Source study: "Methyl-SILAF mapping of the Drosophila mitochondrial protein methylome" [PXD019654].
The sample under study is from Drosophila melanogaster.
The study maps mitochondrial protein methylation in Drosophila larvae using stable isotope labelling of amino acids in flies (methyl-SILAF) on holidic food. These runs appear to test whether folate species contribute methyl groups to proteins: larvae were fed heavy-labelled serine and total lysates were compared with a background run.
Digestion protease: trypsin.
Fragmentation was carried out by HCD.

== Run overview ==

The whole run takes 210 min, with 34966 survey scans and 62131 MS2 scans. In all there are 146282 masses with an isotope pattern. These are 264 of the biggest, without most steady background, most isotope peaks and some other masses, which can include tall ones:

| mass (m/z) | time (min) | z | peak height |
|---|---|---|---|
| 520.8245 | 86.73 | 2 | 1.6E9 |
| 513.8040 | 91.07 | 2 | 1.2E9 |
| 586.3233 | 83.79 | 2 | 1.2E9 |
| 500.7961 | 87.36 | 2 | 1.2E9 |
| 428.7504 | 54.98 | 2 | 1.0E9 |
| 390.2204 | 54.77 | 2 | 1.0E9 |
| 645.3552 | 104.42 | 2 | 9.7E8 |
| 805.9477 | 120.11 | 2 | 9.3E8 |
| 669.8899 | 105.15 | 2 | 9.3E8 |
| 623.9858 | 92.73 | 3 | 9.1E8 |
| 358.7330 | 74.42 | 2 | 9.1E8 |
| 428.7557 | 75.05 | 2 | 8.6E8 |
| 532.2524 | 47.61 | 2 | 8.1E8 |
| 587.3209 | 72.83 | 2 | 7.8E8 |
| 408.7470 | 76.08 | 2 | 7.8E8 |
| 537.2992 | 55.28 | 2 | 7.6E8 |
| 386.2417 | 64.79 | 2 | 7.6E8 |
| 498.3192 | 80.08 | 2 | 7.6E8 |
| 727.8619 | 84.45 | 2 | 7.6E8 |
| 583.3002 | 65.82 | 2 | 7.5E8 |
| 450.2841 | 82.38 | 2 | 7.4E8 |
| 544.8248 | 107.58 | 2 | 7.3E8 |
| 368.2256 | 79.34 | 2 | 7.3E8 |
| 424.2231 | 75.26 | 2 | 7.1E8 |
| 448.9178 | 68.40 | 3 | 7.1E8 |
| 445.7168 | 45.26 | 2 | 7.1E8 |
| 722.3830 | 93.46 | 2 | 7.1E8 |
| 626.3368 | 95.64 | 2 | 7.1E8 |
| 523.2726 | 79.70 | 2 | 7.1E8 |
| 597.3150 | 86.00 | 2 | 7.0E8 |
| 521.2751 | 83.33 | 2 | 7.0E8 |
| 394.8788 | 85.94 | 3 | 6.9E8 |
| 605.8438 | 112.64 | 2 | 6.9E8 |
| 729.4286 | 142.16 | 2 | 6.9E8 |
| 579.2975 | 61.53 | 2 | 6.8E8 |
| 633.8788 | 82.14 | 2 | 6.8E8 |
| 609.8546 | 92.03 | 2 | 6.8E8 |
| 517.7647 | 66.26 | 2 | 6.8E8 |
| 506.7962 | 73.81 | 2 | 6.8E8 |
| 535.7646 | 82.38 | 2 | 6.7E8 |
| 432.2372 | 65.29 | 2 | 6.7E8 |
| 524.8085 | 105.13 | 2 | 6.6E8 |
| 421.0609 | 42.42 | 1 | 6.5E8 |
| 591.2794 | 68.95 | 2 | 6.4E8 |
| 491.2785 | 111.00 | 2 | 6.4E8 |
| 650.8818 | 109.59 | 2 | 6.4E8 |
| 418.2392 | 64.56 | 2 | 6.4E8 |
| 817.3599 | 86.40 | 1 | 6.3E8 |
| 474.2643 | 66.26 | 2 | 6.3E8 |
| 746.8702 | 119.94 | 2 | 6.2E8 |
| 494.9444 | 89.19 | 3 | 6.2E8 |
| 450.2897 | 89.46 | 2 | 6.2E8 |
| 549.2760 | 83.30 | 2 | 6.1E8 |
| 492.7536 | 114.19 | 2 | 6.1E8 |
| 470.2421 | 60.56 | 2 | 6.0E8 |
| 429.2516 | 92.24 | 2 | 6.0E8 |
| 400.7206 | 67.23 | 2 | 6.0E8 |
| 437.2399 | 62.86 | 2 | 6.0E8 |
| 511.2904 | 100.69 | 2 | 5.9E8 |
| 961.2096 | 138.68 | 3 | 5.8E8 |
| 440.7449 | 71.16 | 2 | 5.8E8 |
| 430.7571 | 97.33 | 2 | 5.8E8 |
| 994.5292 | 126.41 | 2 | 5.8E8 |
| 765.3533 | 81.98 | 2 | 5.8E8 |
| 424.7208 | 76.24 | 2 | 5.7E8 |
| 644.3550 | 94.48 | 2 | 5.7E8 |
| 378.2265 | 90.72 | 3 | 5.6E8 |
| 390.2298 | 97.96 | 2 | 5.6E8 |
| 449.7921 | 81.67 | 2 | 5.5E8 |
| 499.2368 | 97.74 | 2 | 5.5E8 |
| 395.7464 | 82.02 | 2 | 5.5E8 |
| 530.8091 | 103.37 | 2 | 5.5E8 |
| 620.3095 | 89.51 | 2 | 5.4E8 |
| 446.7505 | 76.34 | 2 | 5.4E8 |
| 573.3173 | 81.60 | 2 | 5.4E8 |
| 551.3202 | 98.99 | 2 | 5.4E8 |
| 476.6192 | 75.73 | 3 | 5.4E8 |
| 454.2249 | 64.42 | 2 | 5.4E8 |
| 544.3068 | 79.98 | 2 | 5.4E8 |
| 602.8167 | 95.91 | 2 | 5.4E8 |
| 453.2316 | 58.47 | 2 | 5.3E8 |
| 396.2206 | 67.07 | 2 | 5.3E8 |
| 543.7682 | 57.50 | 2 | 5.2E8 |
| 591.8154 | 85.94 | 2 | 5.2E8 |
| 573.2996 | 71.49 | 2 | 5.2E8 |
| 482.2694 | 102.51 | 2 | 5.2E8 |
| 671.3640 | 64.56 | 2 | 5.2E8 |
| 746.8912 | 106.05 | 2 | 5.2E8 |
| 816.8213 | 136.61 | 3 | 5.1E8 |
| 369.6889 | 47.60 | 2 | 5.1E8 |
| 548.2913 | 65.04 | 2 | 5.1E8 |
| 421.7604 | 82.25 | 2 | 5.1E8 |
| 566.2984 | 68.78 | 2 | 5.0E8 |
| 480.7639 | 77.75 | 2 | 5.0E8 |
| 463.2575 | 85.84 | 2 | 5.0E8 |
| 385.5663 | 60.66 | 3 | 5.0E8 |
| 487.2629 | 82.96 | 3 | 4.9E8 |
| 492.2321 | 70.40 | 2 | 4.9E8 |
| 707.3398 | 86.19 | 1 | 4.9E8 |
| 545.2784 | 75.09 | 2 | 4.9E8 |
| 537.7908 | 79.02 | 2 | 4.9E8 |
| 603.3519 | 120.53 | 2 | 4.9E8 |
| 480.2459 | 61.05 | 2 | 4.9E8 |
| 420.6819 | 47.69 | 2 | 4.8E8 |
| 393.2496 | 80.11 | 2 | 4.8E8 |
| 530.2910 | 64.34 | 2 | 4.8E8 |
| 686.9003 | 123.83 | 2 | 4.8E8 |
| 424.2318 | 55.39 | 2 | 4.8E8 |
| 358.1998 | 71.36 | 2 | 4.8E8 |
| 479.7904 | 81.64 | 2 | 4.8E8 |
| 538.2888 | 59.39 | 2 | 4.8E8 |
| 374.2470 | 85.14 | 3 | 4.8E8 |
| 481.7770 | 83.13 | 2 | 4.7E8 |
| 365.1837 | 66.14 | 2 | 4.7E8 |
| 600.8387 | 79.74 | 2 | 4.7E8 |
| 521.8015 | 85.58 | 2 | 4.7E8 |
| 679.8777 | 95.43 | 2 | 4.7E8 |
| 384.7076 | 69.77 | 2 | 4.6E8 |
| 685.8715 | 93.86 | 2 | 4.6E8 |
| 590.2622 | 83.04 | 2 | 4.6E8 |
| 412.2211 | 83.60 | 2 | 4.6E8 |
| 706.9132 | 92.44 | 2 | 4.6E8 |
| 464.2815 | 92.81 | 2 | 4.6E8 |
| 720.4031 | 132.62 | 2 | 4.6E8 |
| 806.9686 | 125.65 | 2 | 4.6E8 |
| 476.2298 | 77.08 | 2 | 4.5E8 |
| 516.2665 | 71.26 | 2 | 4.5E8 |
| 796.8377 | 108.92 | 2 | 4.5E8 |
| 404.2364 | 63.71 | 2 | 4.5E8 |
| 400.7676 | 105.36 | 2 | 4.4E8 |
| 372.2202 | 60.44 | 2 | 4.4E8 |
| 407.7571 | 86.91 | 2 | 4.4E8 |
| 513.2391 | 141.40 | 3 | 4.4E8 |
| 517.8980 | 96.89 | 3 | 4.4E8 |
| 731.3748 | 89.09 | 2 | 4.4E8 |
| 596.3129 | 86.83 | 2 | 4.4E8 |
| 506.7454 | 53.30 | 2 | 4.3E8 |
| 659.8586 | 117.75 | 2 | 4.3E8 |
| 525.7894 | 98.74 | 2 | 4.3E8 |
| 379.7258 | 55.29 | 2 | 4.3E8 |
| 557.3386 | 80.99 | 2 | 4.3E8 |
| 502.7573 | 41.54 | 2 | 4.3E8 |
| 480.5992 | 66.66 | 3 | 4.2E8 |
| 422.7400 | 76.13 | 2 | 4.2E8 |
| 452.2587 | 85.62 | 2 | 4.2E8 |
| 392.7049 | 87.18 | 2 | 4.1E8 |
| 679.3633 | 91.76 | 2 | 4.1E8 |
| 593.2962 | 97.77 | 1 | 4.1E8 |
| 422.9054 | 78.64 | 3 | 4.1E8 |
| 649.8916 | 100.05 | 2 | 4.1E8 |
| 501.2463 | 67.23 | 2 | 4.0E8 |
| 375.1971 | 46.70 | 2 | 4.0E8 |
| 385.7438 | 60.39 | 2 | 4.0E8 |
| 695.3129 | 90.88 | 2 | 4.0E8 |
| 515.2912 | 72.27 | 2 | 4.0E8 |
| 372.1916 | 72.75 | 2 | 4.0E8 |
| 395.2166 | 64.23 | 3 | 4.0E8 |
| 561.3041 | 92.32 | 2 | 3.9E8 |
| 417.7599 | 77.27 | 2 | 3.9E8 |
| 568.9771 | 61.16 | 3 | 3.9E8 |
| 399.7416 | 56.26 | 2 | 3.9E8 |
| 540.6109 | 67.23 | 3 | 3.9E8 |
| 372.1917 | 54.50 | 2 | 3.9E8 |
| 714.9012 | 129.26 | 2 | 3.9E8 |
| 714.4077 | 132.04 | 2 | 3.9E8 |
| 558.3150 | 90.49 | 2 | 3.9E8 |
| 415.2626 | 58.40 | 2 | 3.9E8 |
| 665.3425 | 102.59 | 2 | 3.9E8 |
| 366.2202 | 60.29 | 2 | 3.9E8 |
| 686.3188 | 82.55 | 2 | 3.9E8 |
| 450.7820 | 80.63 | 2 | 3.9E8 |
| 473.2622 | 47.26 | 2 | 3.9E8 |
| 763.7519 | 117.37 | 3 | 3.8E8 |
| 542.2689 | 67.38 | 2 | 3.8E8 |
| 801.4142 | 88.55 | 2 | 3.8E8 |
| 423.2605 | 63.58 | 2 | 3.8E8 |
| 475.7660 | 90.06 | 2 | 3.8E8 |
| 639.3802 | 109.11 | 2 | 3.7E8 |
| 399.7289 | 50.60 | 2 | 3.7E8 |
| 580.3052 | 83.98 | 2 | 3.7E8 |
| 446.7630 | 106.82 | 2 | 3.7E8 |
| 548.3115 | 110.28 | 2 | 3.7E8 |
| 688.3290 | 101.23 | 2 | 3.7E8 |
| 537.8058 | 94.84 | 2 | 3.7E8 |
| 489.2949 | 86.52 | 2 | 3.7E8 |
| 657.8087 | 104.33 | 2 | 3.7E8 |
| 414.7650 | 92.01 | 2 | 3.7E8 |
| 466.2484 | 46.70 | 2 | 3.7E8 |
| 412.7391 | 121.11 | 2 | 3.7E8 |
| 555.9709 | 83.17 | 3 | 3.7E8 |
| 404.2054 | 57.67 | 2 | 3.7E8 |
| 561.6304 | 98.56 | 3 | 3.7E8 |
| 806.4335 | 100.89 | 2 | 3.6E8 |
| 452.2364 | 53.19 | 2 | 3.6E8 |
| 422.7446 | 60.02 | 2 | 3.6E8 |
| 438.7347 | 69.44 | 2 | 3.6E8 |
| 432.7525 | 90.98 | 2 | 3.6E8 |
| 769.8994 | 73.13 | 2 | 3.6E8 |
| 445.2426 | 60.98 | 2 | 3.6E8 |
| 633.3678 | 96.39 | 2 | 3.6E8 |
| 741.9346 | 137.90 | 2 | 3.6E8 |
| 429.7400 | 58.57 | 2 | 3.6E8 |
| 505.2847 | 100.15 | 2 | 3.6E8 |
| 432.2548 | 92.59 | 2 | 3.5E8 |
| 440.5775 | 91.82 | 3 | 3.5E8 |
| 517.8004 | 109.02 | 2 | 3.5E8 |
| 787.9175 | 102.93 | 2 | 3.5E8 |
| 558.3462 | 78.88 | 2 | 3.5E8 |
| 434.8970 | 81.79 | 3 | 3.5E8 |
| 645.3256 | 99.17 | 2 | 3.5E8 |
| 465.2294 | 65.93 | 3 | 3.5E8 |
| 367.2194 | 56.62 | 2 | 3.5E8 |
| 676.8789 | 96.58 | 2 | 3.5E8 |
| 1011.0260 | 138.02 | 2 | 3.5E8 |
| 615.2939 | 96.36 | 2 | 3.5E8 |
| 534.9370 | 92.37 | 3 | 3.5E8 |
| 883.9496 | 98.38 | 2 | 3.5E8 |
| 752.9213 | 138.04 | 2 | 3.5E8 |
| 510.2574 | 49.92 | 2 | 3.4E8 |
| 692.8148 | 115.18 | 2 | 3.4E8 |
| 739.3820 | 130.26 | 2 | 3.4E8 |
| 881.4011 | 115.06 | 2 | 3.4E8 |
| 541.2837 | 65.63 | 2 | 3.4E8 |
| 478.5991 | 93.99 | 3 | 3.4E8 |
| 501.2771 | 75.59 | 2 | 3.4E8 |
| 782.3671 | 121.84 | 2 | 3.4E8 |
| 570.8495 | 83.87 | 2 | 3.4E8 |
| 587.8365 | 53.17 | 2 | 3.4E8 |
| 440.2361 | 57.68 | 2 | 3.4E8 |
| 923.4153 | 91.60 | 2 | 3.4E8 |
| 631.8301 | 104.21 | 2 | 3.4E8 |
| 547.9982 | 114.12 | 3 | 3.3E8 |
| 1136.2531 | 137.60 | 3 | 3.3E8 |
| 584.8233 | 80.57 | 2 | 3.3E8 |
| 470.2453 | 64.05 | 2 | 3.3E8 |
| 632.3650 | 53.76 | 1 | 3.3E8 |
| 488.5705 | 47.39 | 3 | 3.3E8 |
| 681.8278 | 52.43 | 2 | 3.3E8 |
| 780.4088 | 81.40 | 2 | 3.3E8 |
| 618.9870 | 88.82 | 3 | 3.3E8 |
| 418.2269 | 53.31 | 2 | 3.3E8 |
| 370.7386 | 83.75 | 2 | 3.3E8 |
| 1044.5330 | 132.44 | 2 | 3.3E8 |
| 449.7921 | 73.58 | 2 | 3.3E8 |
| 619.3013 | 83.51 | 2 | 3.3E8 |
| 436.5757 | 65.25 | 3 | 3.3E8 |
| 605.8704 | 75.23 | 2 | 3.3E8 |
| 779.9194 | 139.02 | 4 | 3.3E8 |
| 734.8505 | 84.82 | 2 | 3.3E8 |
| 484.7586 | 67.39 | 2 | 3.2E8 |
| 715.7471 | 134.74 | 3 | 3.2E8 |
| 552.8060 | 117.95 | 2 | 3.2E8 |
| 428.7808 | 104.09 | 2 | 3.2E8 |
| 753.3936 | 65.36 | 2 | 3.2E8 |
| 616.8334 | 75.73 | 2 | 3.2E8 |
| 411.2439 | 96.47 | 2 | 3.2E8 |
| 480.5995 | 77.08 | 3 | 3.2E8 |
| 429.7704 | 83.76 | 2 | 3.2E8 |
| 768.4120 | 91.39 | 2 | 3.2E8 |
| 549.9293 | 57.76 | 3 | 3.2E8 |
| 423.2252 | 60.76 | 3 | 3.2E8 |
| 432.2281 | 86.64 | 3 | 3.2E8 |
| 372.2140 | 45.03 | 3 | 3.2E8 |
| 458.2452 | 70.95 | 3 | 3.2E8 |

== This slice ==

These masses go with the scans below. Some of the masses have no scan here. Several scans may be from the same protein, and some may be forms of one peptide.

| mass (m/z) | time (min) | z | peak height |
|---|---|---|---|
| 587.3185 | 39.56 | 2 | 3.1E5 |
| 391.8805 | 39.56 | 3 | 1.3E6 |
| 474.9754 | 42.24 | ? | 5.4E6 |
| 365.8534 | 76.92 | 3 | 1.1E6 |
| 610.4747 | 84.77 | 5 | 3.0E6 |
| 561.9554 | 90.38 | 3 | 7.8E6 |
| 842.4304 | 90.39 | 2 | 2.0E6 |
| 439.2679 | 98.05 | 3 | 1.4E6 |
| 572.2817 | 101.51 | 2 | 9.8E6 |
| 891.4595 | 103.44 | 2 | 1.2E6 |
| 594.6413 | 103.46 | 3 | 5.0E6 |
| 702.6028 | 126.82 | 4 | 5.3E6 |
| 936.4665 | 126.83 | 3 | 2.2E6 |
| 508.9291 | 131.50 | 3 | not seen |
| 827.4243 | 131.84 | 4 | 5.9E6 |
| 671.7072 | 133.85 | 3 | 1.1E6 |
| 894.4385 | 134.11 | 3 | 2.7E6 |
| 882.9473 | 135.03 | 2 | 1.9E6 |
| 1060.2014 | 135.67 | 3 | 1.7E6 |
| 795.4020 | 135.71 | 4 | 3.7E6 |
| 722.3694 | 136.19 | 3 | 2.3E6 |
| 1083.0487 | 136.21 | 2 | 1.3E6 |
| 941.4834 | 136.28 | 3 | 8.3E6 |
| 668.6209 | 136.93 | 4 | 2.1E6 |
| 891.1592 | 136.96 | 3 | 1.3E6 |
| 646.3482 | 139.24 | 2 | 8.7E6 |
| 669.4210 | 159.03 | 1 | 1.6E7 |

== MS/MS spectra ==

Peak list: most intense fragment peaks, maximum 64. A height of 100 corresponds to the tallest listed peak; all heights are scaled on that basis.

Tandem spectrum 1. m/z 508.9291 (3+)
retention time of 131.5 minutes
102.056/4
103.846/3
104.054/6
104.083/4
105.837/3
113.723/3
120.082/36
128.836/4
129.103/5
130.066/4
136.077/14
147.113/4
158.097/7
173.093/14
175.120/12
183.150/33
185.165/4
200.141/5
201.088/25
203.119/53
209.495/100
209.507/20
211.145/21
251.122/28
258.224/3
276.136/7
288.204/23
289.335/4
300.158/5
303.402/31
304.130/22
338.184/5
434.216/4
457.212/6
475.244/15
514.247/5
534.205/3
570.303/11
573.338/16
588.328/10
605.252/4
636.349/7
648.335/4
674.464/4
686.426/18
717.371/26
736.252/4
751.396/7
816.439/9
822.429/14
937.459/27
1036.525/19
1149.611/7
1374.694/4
Peaks accounted for:
175.120,y1
338.184,y2
475.244,y3
751.396,y5
822.429,y6
1036.525,y8
1149.611,y9
588.328,b5
937.459,b8
251.122,a2
104.054,immonium M
120.082,immonium F
136.077,immonium Y
Candidate sequences: {"FMPLVDAYLHYR": "firm"}
Source protein: Probable oligoribonuclease (CG10214, Q9VCI0)

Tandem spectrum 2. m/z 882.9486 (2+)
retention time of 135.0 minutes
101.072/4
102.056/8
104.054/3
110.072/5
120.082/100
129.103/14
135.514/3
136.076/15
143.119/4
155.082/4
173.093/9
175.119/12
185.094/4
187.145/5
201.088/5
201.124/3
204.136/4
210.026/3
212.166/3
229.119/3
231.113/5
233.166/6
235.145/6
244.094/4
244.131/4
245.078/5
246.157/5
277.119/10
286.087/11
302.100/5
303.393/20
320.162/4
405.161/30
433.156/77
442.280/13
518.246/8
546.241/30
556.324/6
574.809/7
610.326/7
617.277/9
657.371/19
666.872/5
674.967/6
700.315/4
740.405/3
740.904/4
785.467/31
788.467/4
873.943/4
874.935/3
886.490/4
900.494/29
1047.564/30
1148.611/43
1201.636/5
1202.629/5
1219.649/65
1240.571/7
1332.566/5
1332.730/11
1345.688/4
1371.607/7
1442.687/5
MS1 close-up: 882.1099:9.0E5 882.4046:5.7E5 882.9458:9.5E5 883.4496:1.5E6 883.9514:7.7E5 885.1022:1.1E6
Peaks accounted for:
175.119,y1
246.157,y2
442.280,y4
556.324,y5
657.371,y6
785.467,y7
900.494,y8
1047.564,y9
1148.611,y10
574.809,y10(2+)
1219.649,y11
610.326,y11(2+)
1332.730,y12
666.872,y12(2+)
740.405,y13(2+)
286.087,b3
433.156,b4
546.241,b5
617.277,b6
1201.636,y11-H2O
1202.629,y11-NH3
700.315,b7-H2O
405.161,a4
518.246,a5
873.943,prec-H2O(2+)
155.082,internal-AT-H2O
173.093,internal-AT
244.131,internal-DK
320.162,internal-ATF
120.082,immonium F
740.904,y13(2+) 13C
Candidate sequences: {"C(+39.99)AAFIATFDKTNPVAR": "fair"}
Source protein: Enoyl-CoA delta isomerase 1, mitochondrial (CG4592, Q6NN20), if the peptide is right

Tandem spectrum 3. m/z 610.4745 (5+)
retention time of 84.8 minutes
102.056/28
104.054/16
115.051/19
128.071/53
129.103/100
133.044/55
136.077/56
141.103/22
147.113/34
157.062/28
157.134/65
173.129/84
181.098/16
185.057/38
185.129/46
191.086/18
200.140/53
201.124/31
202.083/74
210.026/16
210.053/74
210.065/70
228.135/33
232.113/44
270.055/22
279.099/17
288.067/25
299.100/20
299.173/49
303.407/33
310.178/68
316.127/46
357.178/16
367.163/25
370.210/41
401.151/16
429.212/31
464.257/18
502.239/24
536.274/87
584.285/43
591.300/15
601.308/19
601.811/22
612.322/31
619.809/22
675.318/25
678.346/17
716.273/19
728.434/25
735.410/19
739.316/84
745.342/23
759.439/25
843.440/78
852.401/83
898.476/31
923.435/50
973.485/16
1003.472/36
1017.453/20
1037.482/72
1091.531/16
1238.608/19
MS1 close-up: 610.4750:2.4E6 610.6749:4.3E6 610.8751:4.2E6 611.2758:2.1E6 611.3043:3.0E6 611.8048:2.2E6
Peaks accounted for: no ion series assigned
Candidate sequences: no peptide assigned

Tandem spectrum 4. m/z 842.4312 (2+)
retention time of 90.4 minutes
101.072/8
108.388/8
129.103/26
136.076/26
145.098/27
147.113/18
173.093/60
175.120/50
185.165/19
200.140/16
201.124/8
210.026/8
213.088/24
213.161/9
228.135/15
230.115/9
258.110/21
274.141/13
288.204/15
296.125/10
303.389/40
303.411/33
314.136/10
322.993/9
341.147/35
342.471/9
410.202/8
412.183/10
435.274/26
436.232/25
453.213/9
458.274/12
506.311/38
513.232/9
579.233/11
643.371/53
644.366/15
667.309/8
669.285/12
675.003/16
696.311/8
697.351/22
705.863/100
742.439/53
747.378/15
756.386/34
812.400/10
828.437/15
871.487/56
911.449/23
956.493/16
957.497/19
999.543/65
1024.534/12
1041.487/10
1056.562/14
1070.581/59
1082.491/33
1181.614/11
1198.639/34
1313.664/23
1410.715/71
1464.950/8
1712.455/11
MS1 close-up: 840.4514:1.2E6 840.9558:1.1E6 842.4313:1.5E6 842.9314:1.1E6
Peaks accounted for:
175.120,y1
288.204,y2
435.274,y3
506.311,y4
643.371,y5
742.439,y6
871.487,y7
999.543,y8
1070.581,y9
1198.639,y10
1313.664,y11
1410.715,y12
705.863,y12(2+)
756.386,y13(2+)
173.093,b2
274.141,b3
1041.487,b10
1181.614,y10-NH3
697.351,y12-NH3(2+)
747.378,y13-H2O(2+)
667.309,b7-H2O
145.098,a2
213.088,internal-PD
230.115,internal-QE-CO
258.110,internal-QE
296.125,internal-TPD-H2O
314.136,internal-TPD
341.147,internal-PDQ
412.183,internal-PDQA
669.285,internal-PDQAQE
101.072,immonium Q
Candidate sequences: {"TATPDQAQEVHAFLR": "firm"}
Source protein: Triosephosphate isomerase (Tpi, P29613)

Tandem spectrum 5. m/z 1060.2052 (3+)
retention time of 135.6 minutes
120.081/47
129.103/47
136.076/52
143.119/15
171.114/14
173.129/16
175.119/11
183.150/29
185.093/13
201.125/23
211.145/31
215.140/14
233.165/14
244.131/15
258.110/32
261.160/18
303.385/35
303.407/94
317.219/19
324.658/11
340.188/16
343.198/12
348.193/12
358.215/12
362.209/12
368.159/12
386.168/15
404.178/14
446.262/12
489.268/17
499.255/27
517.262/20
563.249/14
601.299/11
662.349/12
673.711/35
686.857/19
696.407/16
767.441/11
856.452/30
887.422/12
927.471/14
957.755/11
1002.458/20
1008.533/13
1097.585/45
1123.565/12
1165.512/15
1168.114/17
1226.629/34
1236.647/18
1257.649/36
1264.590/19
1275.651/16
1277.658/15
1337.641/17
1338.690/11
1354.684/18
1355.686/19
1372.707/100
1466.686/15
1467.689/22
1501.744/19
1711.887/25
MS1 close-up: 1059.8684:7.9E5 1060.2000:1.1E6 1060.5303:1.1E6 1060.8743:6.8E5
Peaks accounted for:
317.219,y3
446.262,y4
696.407,y6
767.441,y7
927.471,y8
1097.585,y10
1226.629,y11
1354.684,y12
1501.744,y13
1711.887,y15
856.452,y15(2+)
258.110,b3
887.422,b8
1002.458,b9
1165.512,b10
1264.590,b11
1466.686,b13
129.103,y1-H2O
340.188,y6-NH3(2+)
1337.641,y12-NH3
386.168,b7-NH3(2+)
358.215,internal-PLF
120.081,immonium F
136.076,immonium Y
1355.686,y12 13C
1467.689,b13 13C
Candidate sequences: {"AADLKEC(+57.02)VDYVTTPLFQEGLC(+57.02)AHLEGLK as its M+1 isotope": "good"}
Source protein: Enoyl-CoA delta isomerase 1, mitochondrial (CG4592, Q6NN20)

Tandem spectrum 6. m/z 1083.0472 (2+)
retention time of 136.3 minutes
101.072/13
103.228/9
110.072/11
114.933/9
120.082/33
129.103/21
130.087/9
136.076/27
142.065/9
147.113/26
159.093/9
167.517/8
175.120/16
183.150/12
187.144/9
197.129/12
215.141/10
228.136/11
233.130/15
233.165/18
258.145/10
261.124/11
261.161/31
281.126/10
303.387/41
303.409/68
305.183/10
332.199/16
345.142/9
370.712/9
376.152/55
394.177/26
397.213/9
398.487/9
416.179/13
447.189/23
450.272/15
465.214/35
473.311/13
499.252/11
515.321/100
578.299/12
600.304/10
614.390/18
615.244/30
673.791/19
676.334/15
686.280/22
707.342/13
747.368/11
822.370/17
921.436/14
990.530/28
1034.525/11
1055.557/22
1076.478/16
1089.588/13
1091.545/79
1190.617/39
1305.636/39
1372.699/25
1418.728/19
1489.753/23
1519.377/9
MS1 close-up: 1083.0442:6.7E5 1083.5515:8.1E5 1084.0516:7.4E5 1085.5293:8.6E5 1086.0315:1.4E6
Peaks accounted for:
147.113,y1
394.177,y3
465.214,y4
578.299,y5
707.342,y6
822.370,y7
921.436,y8
1034.525,y9
1091.545,y10
1190.617,y11
1305.636,y12
1418.728,y13
1489.753,y14
261.161,b2
332.199,b3
676.334,b6
747.368,b7
129.103,y1-H2O
130.087,y1-NH3
233.165,a2
345.142,internal-SQE
416.179,internal-ASQE
101.072,immonium Q
120.082,immonium F
Candidate sequences: {"LFASQEALDVGLVDEIAC(+57.02)SK": "firm"}
Source protein: Enoyl-CoA delta isomerase 1, mitochondrial (CG4592, Q6NN20)

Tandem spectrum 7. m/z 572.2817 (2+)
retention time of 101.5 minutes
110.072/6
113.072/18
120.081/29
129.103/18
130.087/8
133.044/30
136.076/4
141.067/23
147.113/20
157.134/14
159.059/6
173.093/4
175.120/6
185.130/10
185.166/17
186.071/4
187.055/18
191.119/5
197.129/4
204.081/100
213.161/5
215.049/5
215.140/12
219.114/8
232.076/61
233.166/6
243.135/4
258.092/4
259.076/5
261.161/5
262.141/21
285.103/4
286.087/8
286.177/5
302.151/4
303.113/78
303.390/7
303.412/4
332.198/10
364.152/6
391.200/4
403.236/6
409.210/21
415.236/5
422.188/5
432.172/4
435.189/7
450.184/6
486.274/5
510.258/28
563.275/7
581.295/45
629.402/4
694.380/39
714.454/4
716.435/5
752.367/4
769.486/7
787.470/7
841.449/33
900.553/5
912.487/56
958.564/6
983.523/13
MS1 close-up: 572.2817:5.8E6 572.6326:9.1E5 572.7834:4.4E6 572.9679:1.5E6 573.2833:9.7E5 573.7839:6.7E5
Peaks accounted for:
147.113,y1
262.141,y2
409.210,y3
510.258,y4
581.295,y5
694.380,y6
841.449,y7
912.487,y8
983.523,y9
232.076,b2
303.113,b3
450.184,b4
129.103,y1-H2O
130.087,y1-NH3
391.200,y3-H2O
285.103,b3-H2O
432.172,b4-H2O
133.044,a1
204.081,a2
422.188,a4
157.134,internal-IA-CO
173.093,internal-AT
185.130,internal-IA
191.119,internal-AF-CO
219.114,internal-AF
233.166,internal-FI-CO
261.161,internal-FI
286.177,internal-IAT
332.198,internal-AFI
364.152,internal-TFD
403.236,internal-AAFI
435.189,internal-ATFD
120.081,immonium F
Candidate sequences: {"C(+57.02)AAFIATFDK": "firm"}
Source protein: Enoyl-CoA delta isomerase 1, mitochondrial (CG4592, Q6NN20)

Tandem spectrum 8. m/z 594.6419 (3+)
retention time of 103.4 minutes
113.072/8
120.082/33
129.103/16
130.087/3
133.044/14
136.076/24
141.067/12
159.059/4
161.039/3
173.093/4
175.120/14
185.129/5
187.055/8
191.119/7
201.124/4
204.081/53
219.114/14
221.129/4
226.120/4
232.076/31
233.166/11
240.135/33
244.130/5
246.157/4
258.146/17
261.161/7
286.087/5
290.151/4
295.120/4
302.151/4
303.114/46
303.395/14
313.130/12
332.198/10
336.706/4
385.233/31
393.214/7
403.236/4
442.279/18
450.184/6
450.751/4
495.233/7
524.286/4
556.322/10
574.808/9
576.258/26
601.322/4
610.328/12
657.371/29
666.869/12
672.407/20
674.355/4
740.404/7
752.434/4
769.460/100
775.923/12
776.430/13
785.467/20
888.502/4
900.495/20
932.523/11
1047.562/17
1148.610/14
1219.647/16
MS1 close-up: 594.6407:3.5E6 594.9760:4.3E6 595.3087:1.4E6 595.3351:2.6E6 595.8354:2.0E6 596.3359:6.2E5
Relative to scan 7, the neutral mass is about 638.36 Da heavier. Recurring here: scan 7's b2, b3 and b4. Shifted by that mass: scan 7's y1 to 785.467 (y7 here), y2 to 900.495 (y8 here), y3 to 1047.562 (y9 here), y4 to 1148.610 (y10 here), y5 to 1219.647 (y11 here).
Peaks accounted for:
175.120,y1
246.157,y2
442.279,y4
556.322,y5
657.371,y6
785.467,y7
900.495,y8
450.751,y8(2+)
1047.562,y9
524.286,y9(2+)
1148.610,y10
574.808,y10(2+)
1219.647,y11
610.328,y11(2+)
666.869,y12(2+)
740.404,y13(2+)
775.923,y14(2+)
232.076,b2
303.114,b3
450.184,b4
601.322,y11-H2O(2+)
133.044,a1
204.081,a2
173.093,internal-AT
185.129,internal-IA
191.119,internal-AF-CO
219.114,internal-AF
233.166,internal-FI-CO
244.130,internal-DK
261.161,internal-FI
290.151,internal-AAF
332.198,internal-AFI
403.236,internal-AAFI
120.082,immonium F
776.430,y14(2+) 13C
Candidate sequences: {"C(+57.02)AAFIATFDKTNPVAR": "firm"}
Source protein: Enoyl-CoA delta isomerase 1, mitochondrial (CG4592, Q6NN20)
Likely interfering peptide: GSLYPPLSSIR (2+, m/z 595.34): b3 258.146, y6 672.407, y7 769.460, y8 932.523

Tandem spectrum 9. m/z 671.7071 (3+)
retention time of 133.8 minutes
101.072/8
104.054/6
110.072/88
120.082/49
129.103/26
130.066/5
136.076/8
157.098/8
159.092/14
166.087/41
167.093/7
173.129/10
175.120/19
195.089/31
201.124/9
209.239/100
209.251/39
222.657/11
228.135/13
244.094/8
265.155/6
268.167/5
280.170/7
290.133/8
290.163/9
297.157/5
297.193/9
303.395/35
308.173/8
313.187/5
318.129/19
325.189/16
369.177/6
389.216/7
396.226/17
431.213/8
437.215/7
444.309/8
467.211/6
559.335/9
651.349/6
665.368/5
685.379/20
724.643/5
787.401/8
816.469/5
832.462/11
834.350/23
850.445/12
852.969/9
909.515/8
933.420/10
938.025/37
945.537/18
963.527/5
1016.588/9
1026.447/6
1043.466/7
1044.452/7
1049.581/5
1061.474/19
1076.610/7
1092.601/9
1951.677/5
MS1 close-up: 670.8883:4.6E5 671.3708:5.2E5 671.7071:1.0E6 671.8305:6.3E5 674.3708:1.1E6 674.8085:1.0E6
Peaks accounted for:
175.120,y1
444.309,y3
222.657,y3(2+)
559.335,y4
280.170,y4(2+)
1049.581,y8
852.969,y14(2+)
909.515,y15(2+)
938.025,y16(2+)
195.089,b2
308.173,b3
437.215,b4
651.349,b6
850.445,b8
963.527,b9
1076.610,b10
290.163,b3-H2O
167.093,a2
665.368,prec-H2O(3+)
313.187,internal-LAQ
101.072,immonium Q
110.072,immonium H
136.076,immonium Y
Candidate sequences: {"HGLETLAQLIVYDDIRR as its M+1 isotope": "firm"}
Source protein: beta-N-acetylhexosaminidase (Hexo1, Q0E8H9)

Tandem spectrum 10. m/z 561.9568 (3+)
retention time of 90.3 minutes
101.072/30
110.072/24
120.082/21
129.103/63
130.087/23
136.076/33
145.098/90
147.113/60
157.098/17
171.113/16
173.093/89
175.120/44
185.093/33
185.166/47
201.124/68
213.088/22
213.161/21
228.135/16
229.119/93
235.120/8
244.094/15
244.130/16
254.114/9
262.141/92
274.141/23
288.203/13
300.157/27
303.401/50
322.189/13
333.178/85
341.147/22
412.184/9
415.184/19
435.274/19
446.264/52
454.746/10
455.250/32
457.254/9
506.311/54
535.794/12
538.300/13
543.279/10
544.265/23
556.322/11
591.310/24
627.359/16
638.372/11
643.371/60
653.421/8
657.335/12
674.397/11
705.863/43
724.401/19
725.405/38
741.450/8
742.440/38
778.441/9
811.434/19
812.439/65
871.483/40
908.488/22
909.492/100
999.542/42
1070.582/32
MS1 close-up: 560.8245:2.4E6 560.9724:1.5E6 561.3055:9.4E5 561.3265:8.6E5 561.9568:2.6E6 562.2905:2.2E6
Same neutral mass as scan 4, in a different charge state and at about the same time. Recurring here: scan 4's y3, y4, y5, y6, y7, y8, y9 and y12(2+).
Peaks accounted for:
175.120,y1
288.203,y2
435.274,y3
506.311,y4
643.371,y5
322.189,y5(2+)
742.440,y6
871.483,y7
999.542,y8
1070.582,y9
535.794,y9(2+)
657.335,y11(2+)
705.863,y12(2+)
173.093,b2
274.141,b3
591.310,y10-NH3(2+)
145.098,a2
341.147,internal-PDQ
412.184,internal-PDQA
101.072,immonium Q
110.072,immonium H
120.082,immonium F
Candidate sequences: {"TATPDQAQEVHAFLR": "firm"}
Source protein: Triosephosphate isomerase (Tpi, P29613)

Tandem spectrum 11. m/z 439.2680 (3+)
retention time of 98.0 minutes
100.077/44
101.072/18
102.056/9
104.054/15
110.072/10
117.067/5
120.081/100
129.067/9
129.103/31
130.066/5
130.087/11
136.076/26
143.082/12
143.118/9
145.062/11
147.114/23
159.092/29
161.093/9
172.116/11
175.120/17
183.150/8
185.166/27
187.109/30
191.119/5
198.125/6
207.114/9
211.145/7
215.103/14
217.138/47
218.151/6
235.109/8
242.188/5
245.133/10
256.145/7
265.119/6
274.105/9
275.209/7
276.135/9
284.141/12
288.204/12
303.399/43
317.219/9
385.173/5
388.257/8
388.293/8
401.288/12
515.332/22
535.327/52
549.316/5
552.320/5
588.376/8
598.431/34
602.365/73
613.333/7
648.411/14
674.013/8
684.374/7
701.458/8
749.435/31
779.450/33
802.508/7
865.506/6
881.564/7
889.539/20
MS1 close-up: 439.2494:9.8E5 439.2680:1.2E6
Peaks accounted for:
147.114,y1
218.151,y2
588.376,y5
701.458,y6
802.508,y7
889.539,y8
552.320,y10(2+)
129.103,y1-H2O
130.087,y1-NH3
185.166,a2
102.056,immonium E
Candidate sequences: {"IVDVSTIKELAK": "good"}
Source protein: Probable oligoribonuclease (CG10214, Q9VCI0)
Likely interfering peptide: SGEYPWPIIKK (3+, m/z 439.91): b2 145.062, b3 274.105, y2 275.209, y3 388.293, y5 598.431, y7 881.564

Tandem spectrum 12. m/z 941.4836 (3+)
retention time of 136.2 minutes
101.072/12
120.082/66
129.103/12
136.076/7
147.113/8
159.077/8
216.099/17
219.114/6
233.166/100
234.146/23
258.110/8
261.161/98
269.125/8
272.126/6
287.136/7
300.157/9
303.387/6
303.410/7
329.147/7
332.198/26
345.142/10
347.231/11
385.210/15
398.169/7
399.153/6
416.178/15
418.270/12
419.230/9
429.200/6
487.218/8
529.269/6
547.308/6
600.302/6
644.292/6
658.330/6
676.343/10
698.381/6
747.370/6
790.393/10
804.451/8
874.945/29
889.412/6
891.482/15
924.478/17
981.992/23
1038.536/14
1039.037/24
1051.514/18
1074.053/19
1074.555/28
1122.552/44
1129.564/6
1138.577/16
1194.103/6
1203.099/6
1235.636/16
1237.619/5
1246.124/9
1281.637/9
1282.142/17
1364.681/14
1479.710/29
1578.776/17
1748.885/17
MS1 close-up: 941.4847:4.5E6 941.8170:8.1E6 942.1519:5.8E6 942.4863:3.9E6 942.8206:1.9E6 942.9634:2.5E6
Against scan 6, this peptide measures about 657.35 Da heavier. Shared peaks include scan 6's b2, b3, b7 and y1. Moved by the same mass: that scan's y3 to 1051.514 (y9 here), y4 to 1122.552 (y10 here), y5 to 1235.636 (y11 here), y6 to 1364.681 (y12 here), y7 to 1479.710 (y13 here).
Peaks accounted for:
147.113,y1
234.146,y2
347.231,y3
418.270,y4
547.308,y5
804.451,y7
891.482,y8
1051.514,y9
1122.552,y10
1235.636,y11
1364.681,y12
1479.710,y13
1578.776,y14
1748.885,y16
874.945,y16(2+)
924.478,y17(2+)
981.992,y18(2+)
1038.536,y19(2+)
1246.124,y23(2+)
1281.637,y24(2+)
261.161,b2
332.198,b3
419.230,b4
747.370,b7
1074.555,b10
1074.053,b20(2+)
129.103,y1-H2O
1237.619,y23-NH3(2+)
1129.564,b21-H2O(2+)
233.166,a2
159.077,internal-AS
216.099,internal-SQ
219.114,internal-FA
258.110,internal-QE
269.125,internal-ASQ-H2O
272.126,internal-DVG
287.136,internal-ASQ
300.157,internal-ALD
329.147,internal-QEA
345.142,internal-SQE
385.210,internal-LDVG
416.178,internal-ASQE
429.200,internal-EALD
101.072,immonium Q
120.082,immonium F
1039.037,y19(2+) 13C
1282.142,y24(2+) 13C
Candidate sequences: {"LFASQEALDVGLVDEIAC(+57.02)SKEEALSK": "firm"}
Source protein: Enoyl-CoA delta isomerase 1, mitochondrial (CG4592, Q6NN20)

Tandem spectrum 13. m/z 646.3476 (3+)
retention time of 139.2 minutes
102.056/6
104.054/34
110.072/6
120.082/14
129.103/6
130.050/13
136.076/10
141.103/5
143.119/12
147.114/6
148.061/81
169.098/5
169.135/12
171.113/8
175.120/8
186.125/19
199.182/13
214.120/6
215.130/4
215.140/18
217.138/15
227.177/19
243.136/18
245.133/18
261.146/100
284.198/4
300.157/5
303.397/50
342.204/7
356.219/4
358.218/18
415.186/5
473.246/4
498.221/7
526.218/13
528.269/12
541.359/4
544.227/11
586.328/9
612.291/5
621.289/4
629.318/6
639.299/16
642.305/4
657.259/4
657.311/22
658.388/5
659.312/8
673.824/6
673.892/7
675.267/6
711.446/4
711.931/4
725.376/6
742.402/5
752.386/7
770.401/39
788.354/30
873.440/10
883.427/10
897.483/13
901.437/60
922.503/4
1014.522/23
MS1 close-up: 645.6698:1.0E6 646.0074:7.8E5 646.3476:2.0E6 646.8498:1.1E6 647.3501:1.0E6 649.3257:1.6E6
Peaks accounted for: no ion series assigned
Candidate sequences: unknown

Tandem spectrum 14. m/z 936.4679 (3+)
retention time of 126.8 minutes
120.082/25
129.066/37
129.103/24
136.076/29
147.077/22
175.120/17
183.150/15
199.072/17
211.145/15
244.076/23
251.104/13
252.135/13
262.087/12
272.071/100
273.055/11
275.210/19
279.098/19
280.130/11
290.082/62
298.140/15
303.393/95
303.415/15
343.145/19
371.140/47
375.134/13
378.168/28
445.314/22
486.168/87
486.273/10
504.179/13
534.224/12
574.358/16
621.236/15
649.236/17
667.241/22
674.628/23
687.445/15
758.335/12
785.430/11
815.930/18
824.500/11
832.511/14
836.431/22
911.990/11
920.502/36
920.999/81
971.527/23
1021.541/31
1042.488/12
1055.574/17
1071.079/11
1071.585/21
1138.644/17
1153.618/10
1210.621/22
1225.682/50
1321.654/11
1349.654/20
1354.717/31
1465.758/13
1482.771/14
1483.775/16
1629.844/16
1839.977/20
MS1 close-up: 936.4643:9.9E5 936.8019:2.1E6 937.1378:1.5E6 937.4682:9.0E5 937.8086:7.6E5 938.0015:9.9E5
Peaks accounted for:
275.210,y2
445.314,y4
574.358,y5
687.445,y6
824.500,y7
1055.574,y9
1225.682,y11
1354.717,y12
1482.771,y13
1629.844,y14
1839.977,y16
920.502,y16(2+)
1021.541,y18(2+)
1071.079,y19(2+)
290.082,b2
504.179,b4
667.241,b5
129.103,y1-H2O
1465.758,y13-NH3
911.990,y16-NH3(2+)
272.071,b2-H2O
371.140,b3-H2O
486.168,b4-H2O
649.236,b5-H2O
262.087,a2
183.150,internal-PL-CO
211.145,internal-PL
251.104,internal-DY-CO
279.098,internal-DY
375.134,internal-C(+57.02)VD
378.168,internal-VDY
486.273,internal-PLFQ
120.082,immonium F
136.076,immonium Y
1071.585,y19(2+) 13C
1483.775,y13 13C
Candidate sequences: {"EC(+57.02)VDYVTTPLFQEGLC(+57.02)AHLEGLKK": "firm"}
Source protein: Enoyl-CoA delta isomerase 1, mitochondrial (CG4592, Q6NN20)

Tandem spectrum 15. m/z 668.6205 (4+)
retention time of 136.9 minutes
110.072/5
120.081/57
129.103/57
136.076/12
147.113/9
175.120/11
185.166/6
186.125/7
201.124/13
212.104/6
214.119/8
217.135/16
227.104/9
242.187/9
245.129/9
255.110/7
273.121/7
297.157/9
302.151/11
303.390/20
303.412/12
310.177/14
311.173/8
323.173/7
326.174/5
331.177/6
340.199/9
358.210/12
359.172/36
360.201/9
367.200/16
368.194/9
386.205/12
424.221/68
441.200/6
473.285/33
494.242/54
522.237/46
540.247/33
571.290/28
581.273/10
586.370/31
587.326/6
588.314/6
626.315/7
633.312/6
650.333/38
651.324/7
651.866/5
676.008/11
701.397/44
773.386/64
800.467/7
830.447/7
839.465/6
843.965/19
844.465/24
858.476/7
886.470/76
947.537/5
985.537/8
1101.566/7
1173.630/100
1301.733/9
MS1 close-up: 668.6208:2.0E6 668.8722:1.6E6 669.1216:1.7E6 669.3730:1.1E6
Peaks accounted for:
175.120,y1
360.201,y3
473.285,y4
586.370,y5
701.397,y6
800.467,y7
947.537,y8
1173.630,y10
1301.733,y11
843.965,y16(2+)
626.315,b6
773.386,b7
886.470,b8
985.537,b9
323.173,b3-H2O
858.476,a8
201.124,internal-SL
214.119,internal-VGG
227.104,internal-PE
242.187,internal-LK
273.121,internal-GGAS
326.174,internal-PDI
441.200,internal-PDID
120.081,immonium F
844.465,y16(2+) 13C
Candidate sequences: {"KPDIDGFLVGGASLKPEFVDIINAR": "firm"}
Source protein: Triosephosphate isomerase (Tpi, P29613)

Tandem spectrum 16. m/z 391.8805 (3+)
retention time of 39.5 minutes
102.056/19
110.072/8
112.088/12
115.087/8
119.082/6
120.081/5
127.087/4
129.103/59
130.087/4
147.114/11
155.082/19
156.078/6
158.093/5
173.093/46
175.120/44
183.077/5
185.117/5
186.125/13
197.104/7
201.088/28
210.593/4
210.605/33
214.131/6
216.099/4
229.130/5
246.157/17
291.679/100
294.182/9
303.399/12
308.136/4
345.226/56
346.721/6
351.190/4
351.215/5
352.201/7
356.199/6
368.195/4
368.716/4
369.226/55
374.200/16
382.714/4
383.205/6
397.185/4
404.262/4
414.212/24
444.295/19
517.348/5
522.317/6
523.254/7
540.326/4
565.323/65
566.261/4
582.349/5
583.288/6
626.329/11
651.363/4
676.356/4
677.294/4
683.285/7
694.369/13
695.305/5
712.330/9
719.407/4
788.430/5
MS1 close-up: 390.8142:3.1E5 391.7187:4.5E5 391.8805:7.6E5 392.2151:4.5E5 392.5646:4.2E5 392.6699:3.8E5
Peaks accounted for:
175.120,y1
246.157,y2
345.226,y3
444.295,y4
788.430,y7
201.088,b2
158.093,y1-NH3
229.130,y2-NH3
183.077,b2-H2O
368.195,b4-H2O
583.288,b6-H2O
712.330,b7-H2O
102.056,a1
173.093,a2
112.088,immonium R-NH3
Candidate sequences: {"EAGKTNEVVAR": "firm"}
Source protein: Triosephosphate isomerase (Tpi, P29613)

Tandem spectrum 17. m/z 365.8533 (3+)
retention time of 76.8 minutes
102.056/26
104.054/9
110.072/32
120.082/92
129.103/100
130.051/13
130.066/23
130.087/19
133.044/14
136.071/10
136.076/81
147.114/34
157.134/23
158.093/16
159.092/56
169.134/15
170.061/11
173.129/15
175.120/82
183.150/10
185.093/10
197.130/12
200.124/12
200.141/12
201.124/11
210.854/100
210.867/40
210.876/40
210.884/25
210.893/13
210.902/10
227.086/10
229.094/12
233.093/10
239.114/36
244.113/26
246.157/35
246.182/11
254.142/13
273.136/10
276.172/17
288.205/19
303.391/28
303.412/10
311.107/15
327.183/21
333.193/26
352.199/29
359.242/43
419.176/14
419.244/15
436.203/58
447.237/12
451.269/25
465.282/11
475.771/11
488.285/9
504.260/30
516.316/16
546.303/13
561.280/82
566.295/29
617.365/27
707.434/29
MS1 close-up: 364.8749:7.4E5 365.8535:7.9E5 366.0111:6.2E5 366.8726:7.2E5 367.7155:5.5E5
Peaks accounted for:
147.114,y1
333.193,y2
447.237,y3
504.260,y4
561.280,y5
276.172,b2
436.203,b3
129.103,y1-H2O
130.087,y1-NH3
419.176,b3-NH3
229.094,internal-GGN
120.082,immonium F
133.044,immonium C(cam)
159.092,immonium W
Candidate sequences: {"KFC(+57.02)VGGNWK": "firm"}
Source protein: Triosephosphate isomerase (Tpi, P29613)

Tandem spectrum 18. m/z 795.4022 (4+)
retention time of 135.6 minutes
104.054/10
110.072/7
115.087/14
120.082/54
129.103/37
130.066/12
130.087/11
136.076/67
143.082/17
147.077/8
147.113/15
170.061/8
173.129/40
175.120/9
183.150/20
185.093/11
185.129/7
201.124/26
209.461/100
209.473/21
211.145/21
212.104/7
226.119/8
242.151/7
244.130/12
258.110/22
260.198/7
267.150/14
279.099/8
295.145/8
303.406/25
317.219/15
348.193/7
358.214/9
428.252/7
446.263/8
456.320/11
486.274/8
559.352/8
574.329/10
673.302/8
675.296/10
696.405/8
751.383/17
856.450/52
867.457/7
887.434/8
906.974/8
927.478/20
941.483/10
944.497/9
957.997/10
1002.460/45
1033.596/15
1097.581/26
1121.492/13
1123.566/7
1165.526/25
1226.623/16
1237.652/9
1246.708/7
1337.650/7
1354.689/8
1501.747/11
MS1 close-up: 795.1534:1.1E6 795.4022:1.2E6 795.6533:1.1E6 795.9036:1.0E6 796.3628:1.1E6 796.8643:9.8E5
Peaks accounted for:
147.113,y1
260.198,y2
317.219,y3
446.263,y4
559.352,y5
696.405,y6
927.478,y8
1097.581,y10
1226.623,y11
1354.689,y12
1501.747,y13
751.383,y13(2+)
856.450,y15(2+)
906.974,y16(2+)
143.082,b2
258.110,b3
887.434,b8
1002.460,b9
1165.526,b10
129.103,y1-H2O
130.087,y1-NH3
428.252,y4-H2O
1337.650,y12-NH3
115.087,a2
173.129,internal-VT-CO
183.150,internal-PL-CO
201.124,internal-VT
211.145,internal-PL
279.099,internal-DY
358.214,internal-PLF
486.274,internal-PLFQ
110.072,immonium H
120.082,immonium F
136.076,immonium Y
Candidate sequences: {"AADLKEC(+57.02)VDYVTTPLFQEGLC(+57.02)AHLEGLK as its M+1 isotope": "firm"}
Source protein: Enoyl-CoA delta isomerase 1, mitochondrial (CG4592, Q6NN20)

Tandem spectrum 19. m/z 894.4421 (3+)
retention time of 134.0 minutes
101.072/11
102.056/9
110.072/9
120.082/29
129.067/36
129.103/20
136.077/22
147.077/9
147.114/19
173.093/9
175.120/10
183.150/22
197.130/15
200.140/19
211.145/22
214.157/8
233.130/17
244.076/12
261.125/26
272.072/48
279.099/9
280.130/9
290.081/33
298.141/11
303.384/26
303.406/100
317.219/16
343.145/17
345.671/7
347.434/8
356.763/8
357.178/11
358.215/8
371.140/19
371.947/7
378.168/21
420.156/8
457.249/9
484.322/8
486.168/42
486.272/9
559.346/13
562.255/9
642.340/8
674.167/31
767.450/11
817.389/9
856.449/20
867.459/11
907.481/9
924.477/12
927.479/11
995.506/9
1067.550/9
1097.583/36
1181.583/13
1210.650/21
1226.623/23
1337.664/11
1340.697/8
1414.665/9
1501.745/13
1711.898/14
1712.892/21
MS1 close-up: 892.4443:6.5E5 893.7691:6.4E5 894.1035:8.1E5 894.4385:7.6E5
Peaks accounted for:
147.114,y1
317.219,y3
559.346,y5
767.450,y7
927.479,y8
1097.583,y10
1226.623,y11
1501.745,y13
1711.898,y15
856.449,y15(2+)
290.081,b2
129.103,y1-H2O
1337.664,y12-NH3
272.072,b2-H2O
371.140,b3-H2O
486.168,b4-H2O
102.056,a1
358.215,internal-PLF
378.168,internal-VDY
486.272,internal-PLFQ
101.072,immonium Q
110.072,immonium H
120.082,immonium F
136.077,immonium Y
1712.892,y15 13C
Candidate sequences: {"EC(+57.02)VDYVTTPLFQEGLC(+57.02)AHLEGLK as its M+2 isotope": "good"}
Source protein: Enoyl-CoA delta isomerase 1, mitochondrial (CG4592, Q6NN20)

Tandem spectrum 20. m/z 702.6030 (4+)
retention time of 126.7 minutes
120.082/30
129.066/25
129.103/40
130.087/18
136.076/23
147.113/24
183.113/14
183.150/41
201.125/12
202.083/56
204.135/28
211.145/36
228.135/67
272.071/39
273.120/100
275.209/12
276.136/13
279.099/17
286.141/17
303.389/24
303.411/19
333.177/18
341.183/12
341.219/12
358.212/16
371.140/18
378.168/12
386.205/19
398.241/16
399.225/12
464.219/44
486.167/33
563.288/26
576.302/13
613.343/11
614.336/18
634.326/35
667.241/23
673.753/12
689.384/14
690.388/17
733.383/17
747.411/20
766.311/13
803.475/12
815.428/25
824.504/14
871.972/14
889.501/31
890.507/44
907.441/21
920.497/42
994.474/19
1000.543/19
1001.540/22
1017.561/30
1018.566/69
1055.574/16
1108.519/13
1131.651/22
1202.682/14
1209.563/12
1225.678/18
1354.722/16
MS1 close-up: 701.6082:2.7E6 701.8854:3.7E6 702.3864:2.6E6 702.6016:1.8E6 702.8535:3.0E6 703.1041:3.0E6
The same neutral mass as scan 14, at another charge and at about the same time. Recurring here: scan 14's b5, y2, y7, y9, y11, y12 and y16(2+).
Peaks accounted for:
147.113,y1
275.209,y2
824.504,y7
1055.574,y9
1225.678,y11
613.343,y11(2+)
1354.722,y12
815.428,y14(2+)
871.972,y15(2+)
920.497,y16(2+)
667.241,b5
766.311,b6
129.103,y1-H2O
130.087,y1-NH3
733.383,y13-NH3(2+)
272.071,b2-H2O
371.140,b3-H2O
486.167,b4-H2O
1108.519,b19-H2O(2+)
358.212,internal-PLF
378.168,internal-VDY
399.225,internal-VTTP
120.082,immonium F
136.076,immonium Y
Candidate sequences: {"EC(+57.02)VDYVTTPLFQEGLC(+57.02)AHLEGLKK": "good"}
Source protein: Enoyl-CoA delta isomerase 1, mitochondrial (CG4592, Q6NN20)
Likely interfering peptide: GAVIGIDLGTTNSC(+57.02)LAVMEGK (3+, m/z 702.69): b2 129.066, y2 204.135, b3 228.135, y3 333.177, b4 341.219, b5 398.241, y4 464.219, y5 563.288, y6 634.326, y7 747.411, y8 907.441, y9 994.474, y11 1209.563

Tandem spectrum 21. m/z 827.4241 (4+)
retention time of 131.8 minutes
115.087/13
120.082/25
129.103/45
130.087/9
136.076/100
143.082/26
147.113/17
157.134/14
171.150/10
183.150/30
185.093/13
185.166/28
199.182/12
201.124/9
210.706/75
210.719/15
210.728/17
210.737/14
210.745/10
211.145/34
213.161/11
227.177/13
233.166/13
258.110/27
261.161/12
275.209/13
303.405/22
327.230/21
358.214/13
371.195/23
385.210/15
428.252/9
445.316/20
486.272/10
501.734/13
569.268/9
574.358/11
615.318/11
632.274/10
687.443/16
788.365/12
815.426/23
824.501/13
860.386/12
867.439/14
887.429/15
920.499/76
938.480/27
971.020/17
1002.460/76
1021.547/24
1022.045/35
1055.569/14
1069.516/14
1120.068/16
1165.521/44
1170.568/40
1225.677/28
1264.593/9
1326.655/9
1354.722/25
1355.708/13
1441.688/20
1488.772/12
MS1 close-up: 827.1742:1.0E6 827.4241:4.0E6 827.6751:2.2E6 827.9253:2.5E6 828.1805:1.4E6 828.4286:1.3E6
Peaks accounted for:
147.113,y1
275.209,y2
445.316,y4
574.358,y5
687.443,y6
824.501,y7
1055.569,y9
1225.677,y11
1354.722,y12
815.426,y14(2+)
920.499,y16(2+)
971.020,y17(2+)
1021.547,y18(2+)
143.082,b2
258.110,b3
371.195,b4
788.365,b7
887.429,b8
1002.460,b9
501.734,b9(2+)
1165.521,b10
1264.593,b11
1069.516,b19(2+)
129.103,y1-H2O
130.087,y1-NH3
115.087,a2
183.150,internal-PL-CO
201.124,internal-VT
211.145,internal-PL
233.166,internal-LF-CO
261.161,internal-LF
358.214,internal-PLF
428.252,internal-ADLK
486.272,internal-PLFQ
615.318,internal-PLFQE
120.082,immonium F
136.076,immonium Y
1022.045,y18(2+) 13C
Candidate sequences: {"AADLKEC(+57.02)VDYVTTPLFQEGLC(+57.02)AHLEGLKK as its M+1 isotope": "firm"}
Source protein: Enoyl-CoA delta isomerase 1, mitochondrial (CG4592, Q6NN20)

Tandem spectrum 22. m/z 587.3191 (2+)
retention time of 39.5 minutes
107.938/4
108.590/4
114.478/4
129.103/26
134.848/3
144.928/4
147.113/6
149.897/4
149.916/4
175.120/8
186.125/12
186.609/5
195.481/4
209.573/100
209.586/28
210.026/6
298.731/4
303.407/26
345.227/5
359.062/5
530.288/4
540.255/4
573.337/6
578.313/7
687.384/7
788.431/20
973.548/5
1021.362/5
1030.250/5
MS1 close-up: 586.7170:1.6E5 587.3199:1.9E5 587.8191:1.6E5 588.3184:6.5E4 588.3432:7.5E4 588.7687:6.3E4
The same neutral mass as scan 16, in a different charge state and at about the same time. The peaks in common include that scan's y1, y3 and y7.
Peaks accounted for:
175.120,y1
345.227,y3
573.337,y5
687.384,y6
788.431,y7
973.548,y9
578.313,prec-H2O(2+)
Candidate sequences: {"EAGKTNEVVAR": "firm"}
Source protein: Triosephosphate isomerase (Tpi, P29613)

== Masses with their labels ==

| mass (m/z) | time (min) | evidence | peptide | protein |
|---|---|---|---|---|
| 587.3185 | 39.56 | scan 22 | EAGKTNEVVAR | Tpi |
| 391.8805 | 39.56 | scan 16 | EAGKTNEVVAR | Tpi |
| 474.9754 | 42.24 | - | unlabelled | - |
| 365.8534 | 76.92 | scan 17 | KFC(+57.02)VGGNWK | Tpi |
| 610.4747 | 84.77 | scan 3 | unlabelled | - |
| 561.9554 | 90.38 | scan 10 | TATPDQAQEVHAFLR | Tpi |
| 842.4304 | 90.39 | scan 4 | TATPDQAQEVHAFLR | Tpi |
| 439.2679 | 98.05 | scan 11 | IVDVSTIKELAK | CG10214 |
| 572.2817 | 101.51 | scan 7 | C(+57.02)AAFIATFDK | Enoyl-CoA delta isomerase 1, mitochondrial (Q6NN20) |
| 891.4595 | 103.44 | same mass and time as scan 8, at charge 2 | C(+57.02)AAFIATFDKTNPVAR | Enoyl-CoA delta isomerase 1, mitochondrial (Q6NN20) |
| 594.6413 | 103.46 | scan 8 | C(+57.02)AAFIATFDKTNPVAR | Enoyl-CoA delta isomerase 1, mitochondrial (Q6NN20) |
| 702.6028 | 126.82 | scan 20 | EC(+57.02)VDYVTTPLFQEGLC(+57.02)AHLEGLKK | Enoyl-CoA delta isomerase 1, mitochondrial (Q6NN20) |
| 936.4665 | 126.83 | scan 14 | EC(+57.02)VDYVTTPLFQEGLC(+57.02)AHLEGLKK | Enoyl-CoA delta isomerase 1, mitochondrial (Q6NN20) |
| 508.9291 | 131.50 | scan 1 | FMPLVDAYLHYR | CG10214 |
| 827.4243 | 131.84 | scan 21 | AADLKEC(+57.02)VDYVTTPLFQEGLC(+57.02)AHLEGLKK as its M+1 isotope | Enoyl-CoA delta isomerase 1, mitochondrial (Q6NN20) |
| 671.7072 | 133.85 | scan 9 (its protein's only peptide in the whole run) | HGLETLAQLIVYDDIRR as its M+1 isotope | Hexo1 (rests on one peptide) |
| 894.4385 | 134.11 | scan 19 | EC(+57.02)VDYVTTPLFQEGLC(+57.02)AHLEGLK as its M+2 isotope | Enoyl-CoA delta isomerase 1, mitochondrial (Q6NN20) |
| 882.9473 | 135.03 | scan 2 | C(+39.99)AAFIATFDKTNPVAR (uncertain) | Enoyl-CoA delta isomerase 1, mitochondrial (Q6NN20), if the peptide is right |
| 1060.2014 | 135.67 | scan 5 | AADLKEC(+57.02)VDYVTTPLFQEGLC(+57.02)AHLEGLK as its M+1 isotope | Enoyl-CoA delta isomerase 1, mitochondrial (Q6NN20) |
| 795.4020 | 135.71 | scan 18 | AADLKEC(+57.02)VDYVTTPLFQEGLC(+57.02)AHLEGLK as its M+1 isotope | Enoyl-CoA delta isomerase 1, mitochondrial (Q6NN20) |
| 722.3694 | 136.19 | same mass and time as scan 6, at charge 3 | LFASQEALDVGLVDEIAC(+57.02)SK | Enoyl-CoA delta isomerase 1, mitochondrial (Q6NN20) |
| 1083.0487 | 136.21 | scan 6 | LFASQEALDVGLVDEIAC(+57.02)SK | Enoyl-CoA delta isomerase 1, mitochondrial (Q6NN20) |
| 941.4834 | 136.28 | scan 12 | LFASQEALDVGLVDEIAC(+57.02)SKEEALSK | Enoyl-CoA delta isomerase 1, mitochondrial (Q6NN20) |
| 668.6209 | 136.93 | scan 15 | KPDIDGFLVGGASLKPEFVDIINAR | Tpi |
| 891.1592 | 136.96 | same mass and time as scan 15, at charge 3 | KPDIDGFLVGGASLKPEFVDIINAR | Tpi |
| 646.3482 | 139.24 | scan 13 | unlabelled | - |
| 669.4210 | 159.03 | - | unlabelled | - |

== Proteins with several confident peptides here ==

- Scans 1 and 11: 2 peptides of Probable oligoribonuclease (CG10214, Q9VCI0). These scans cover residues 149-172 of its 211 residues.
- Scans 4, 10, 15, 16, 17 and 22: 4 peptides of Triosephosphate isomerase (Tpi, P29613). These scans cover residues 4-12, 134-144, 174-188 and 222-246 of its 247 residues.
- Scans 5, 6, 7, 8, 12, 14, 18, 19, 20 and 21: 8 peptides of Enoyl-CoA delta isomerase 1, mitochondrial (CG4592, Q6NN20). These scans cover residues 196-237 and 257-285 of its 287 residues. Scan 2 may belong here too.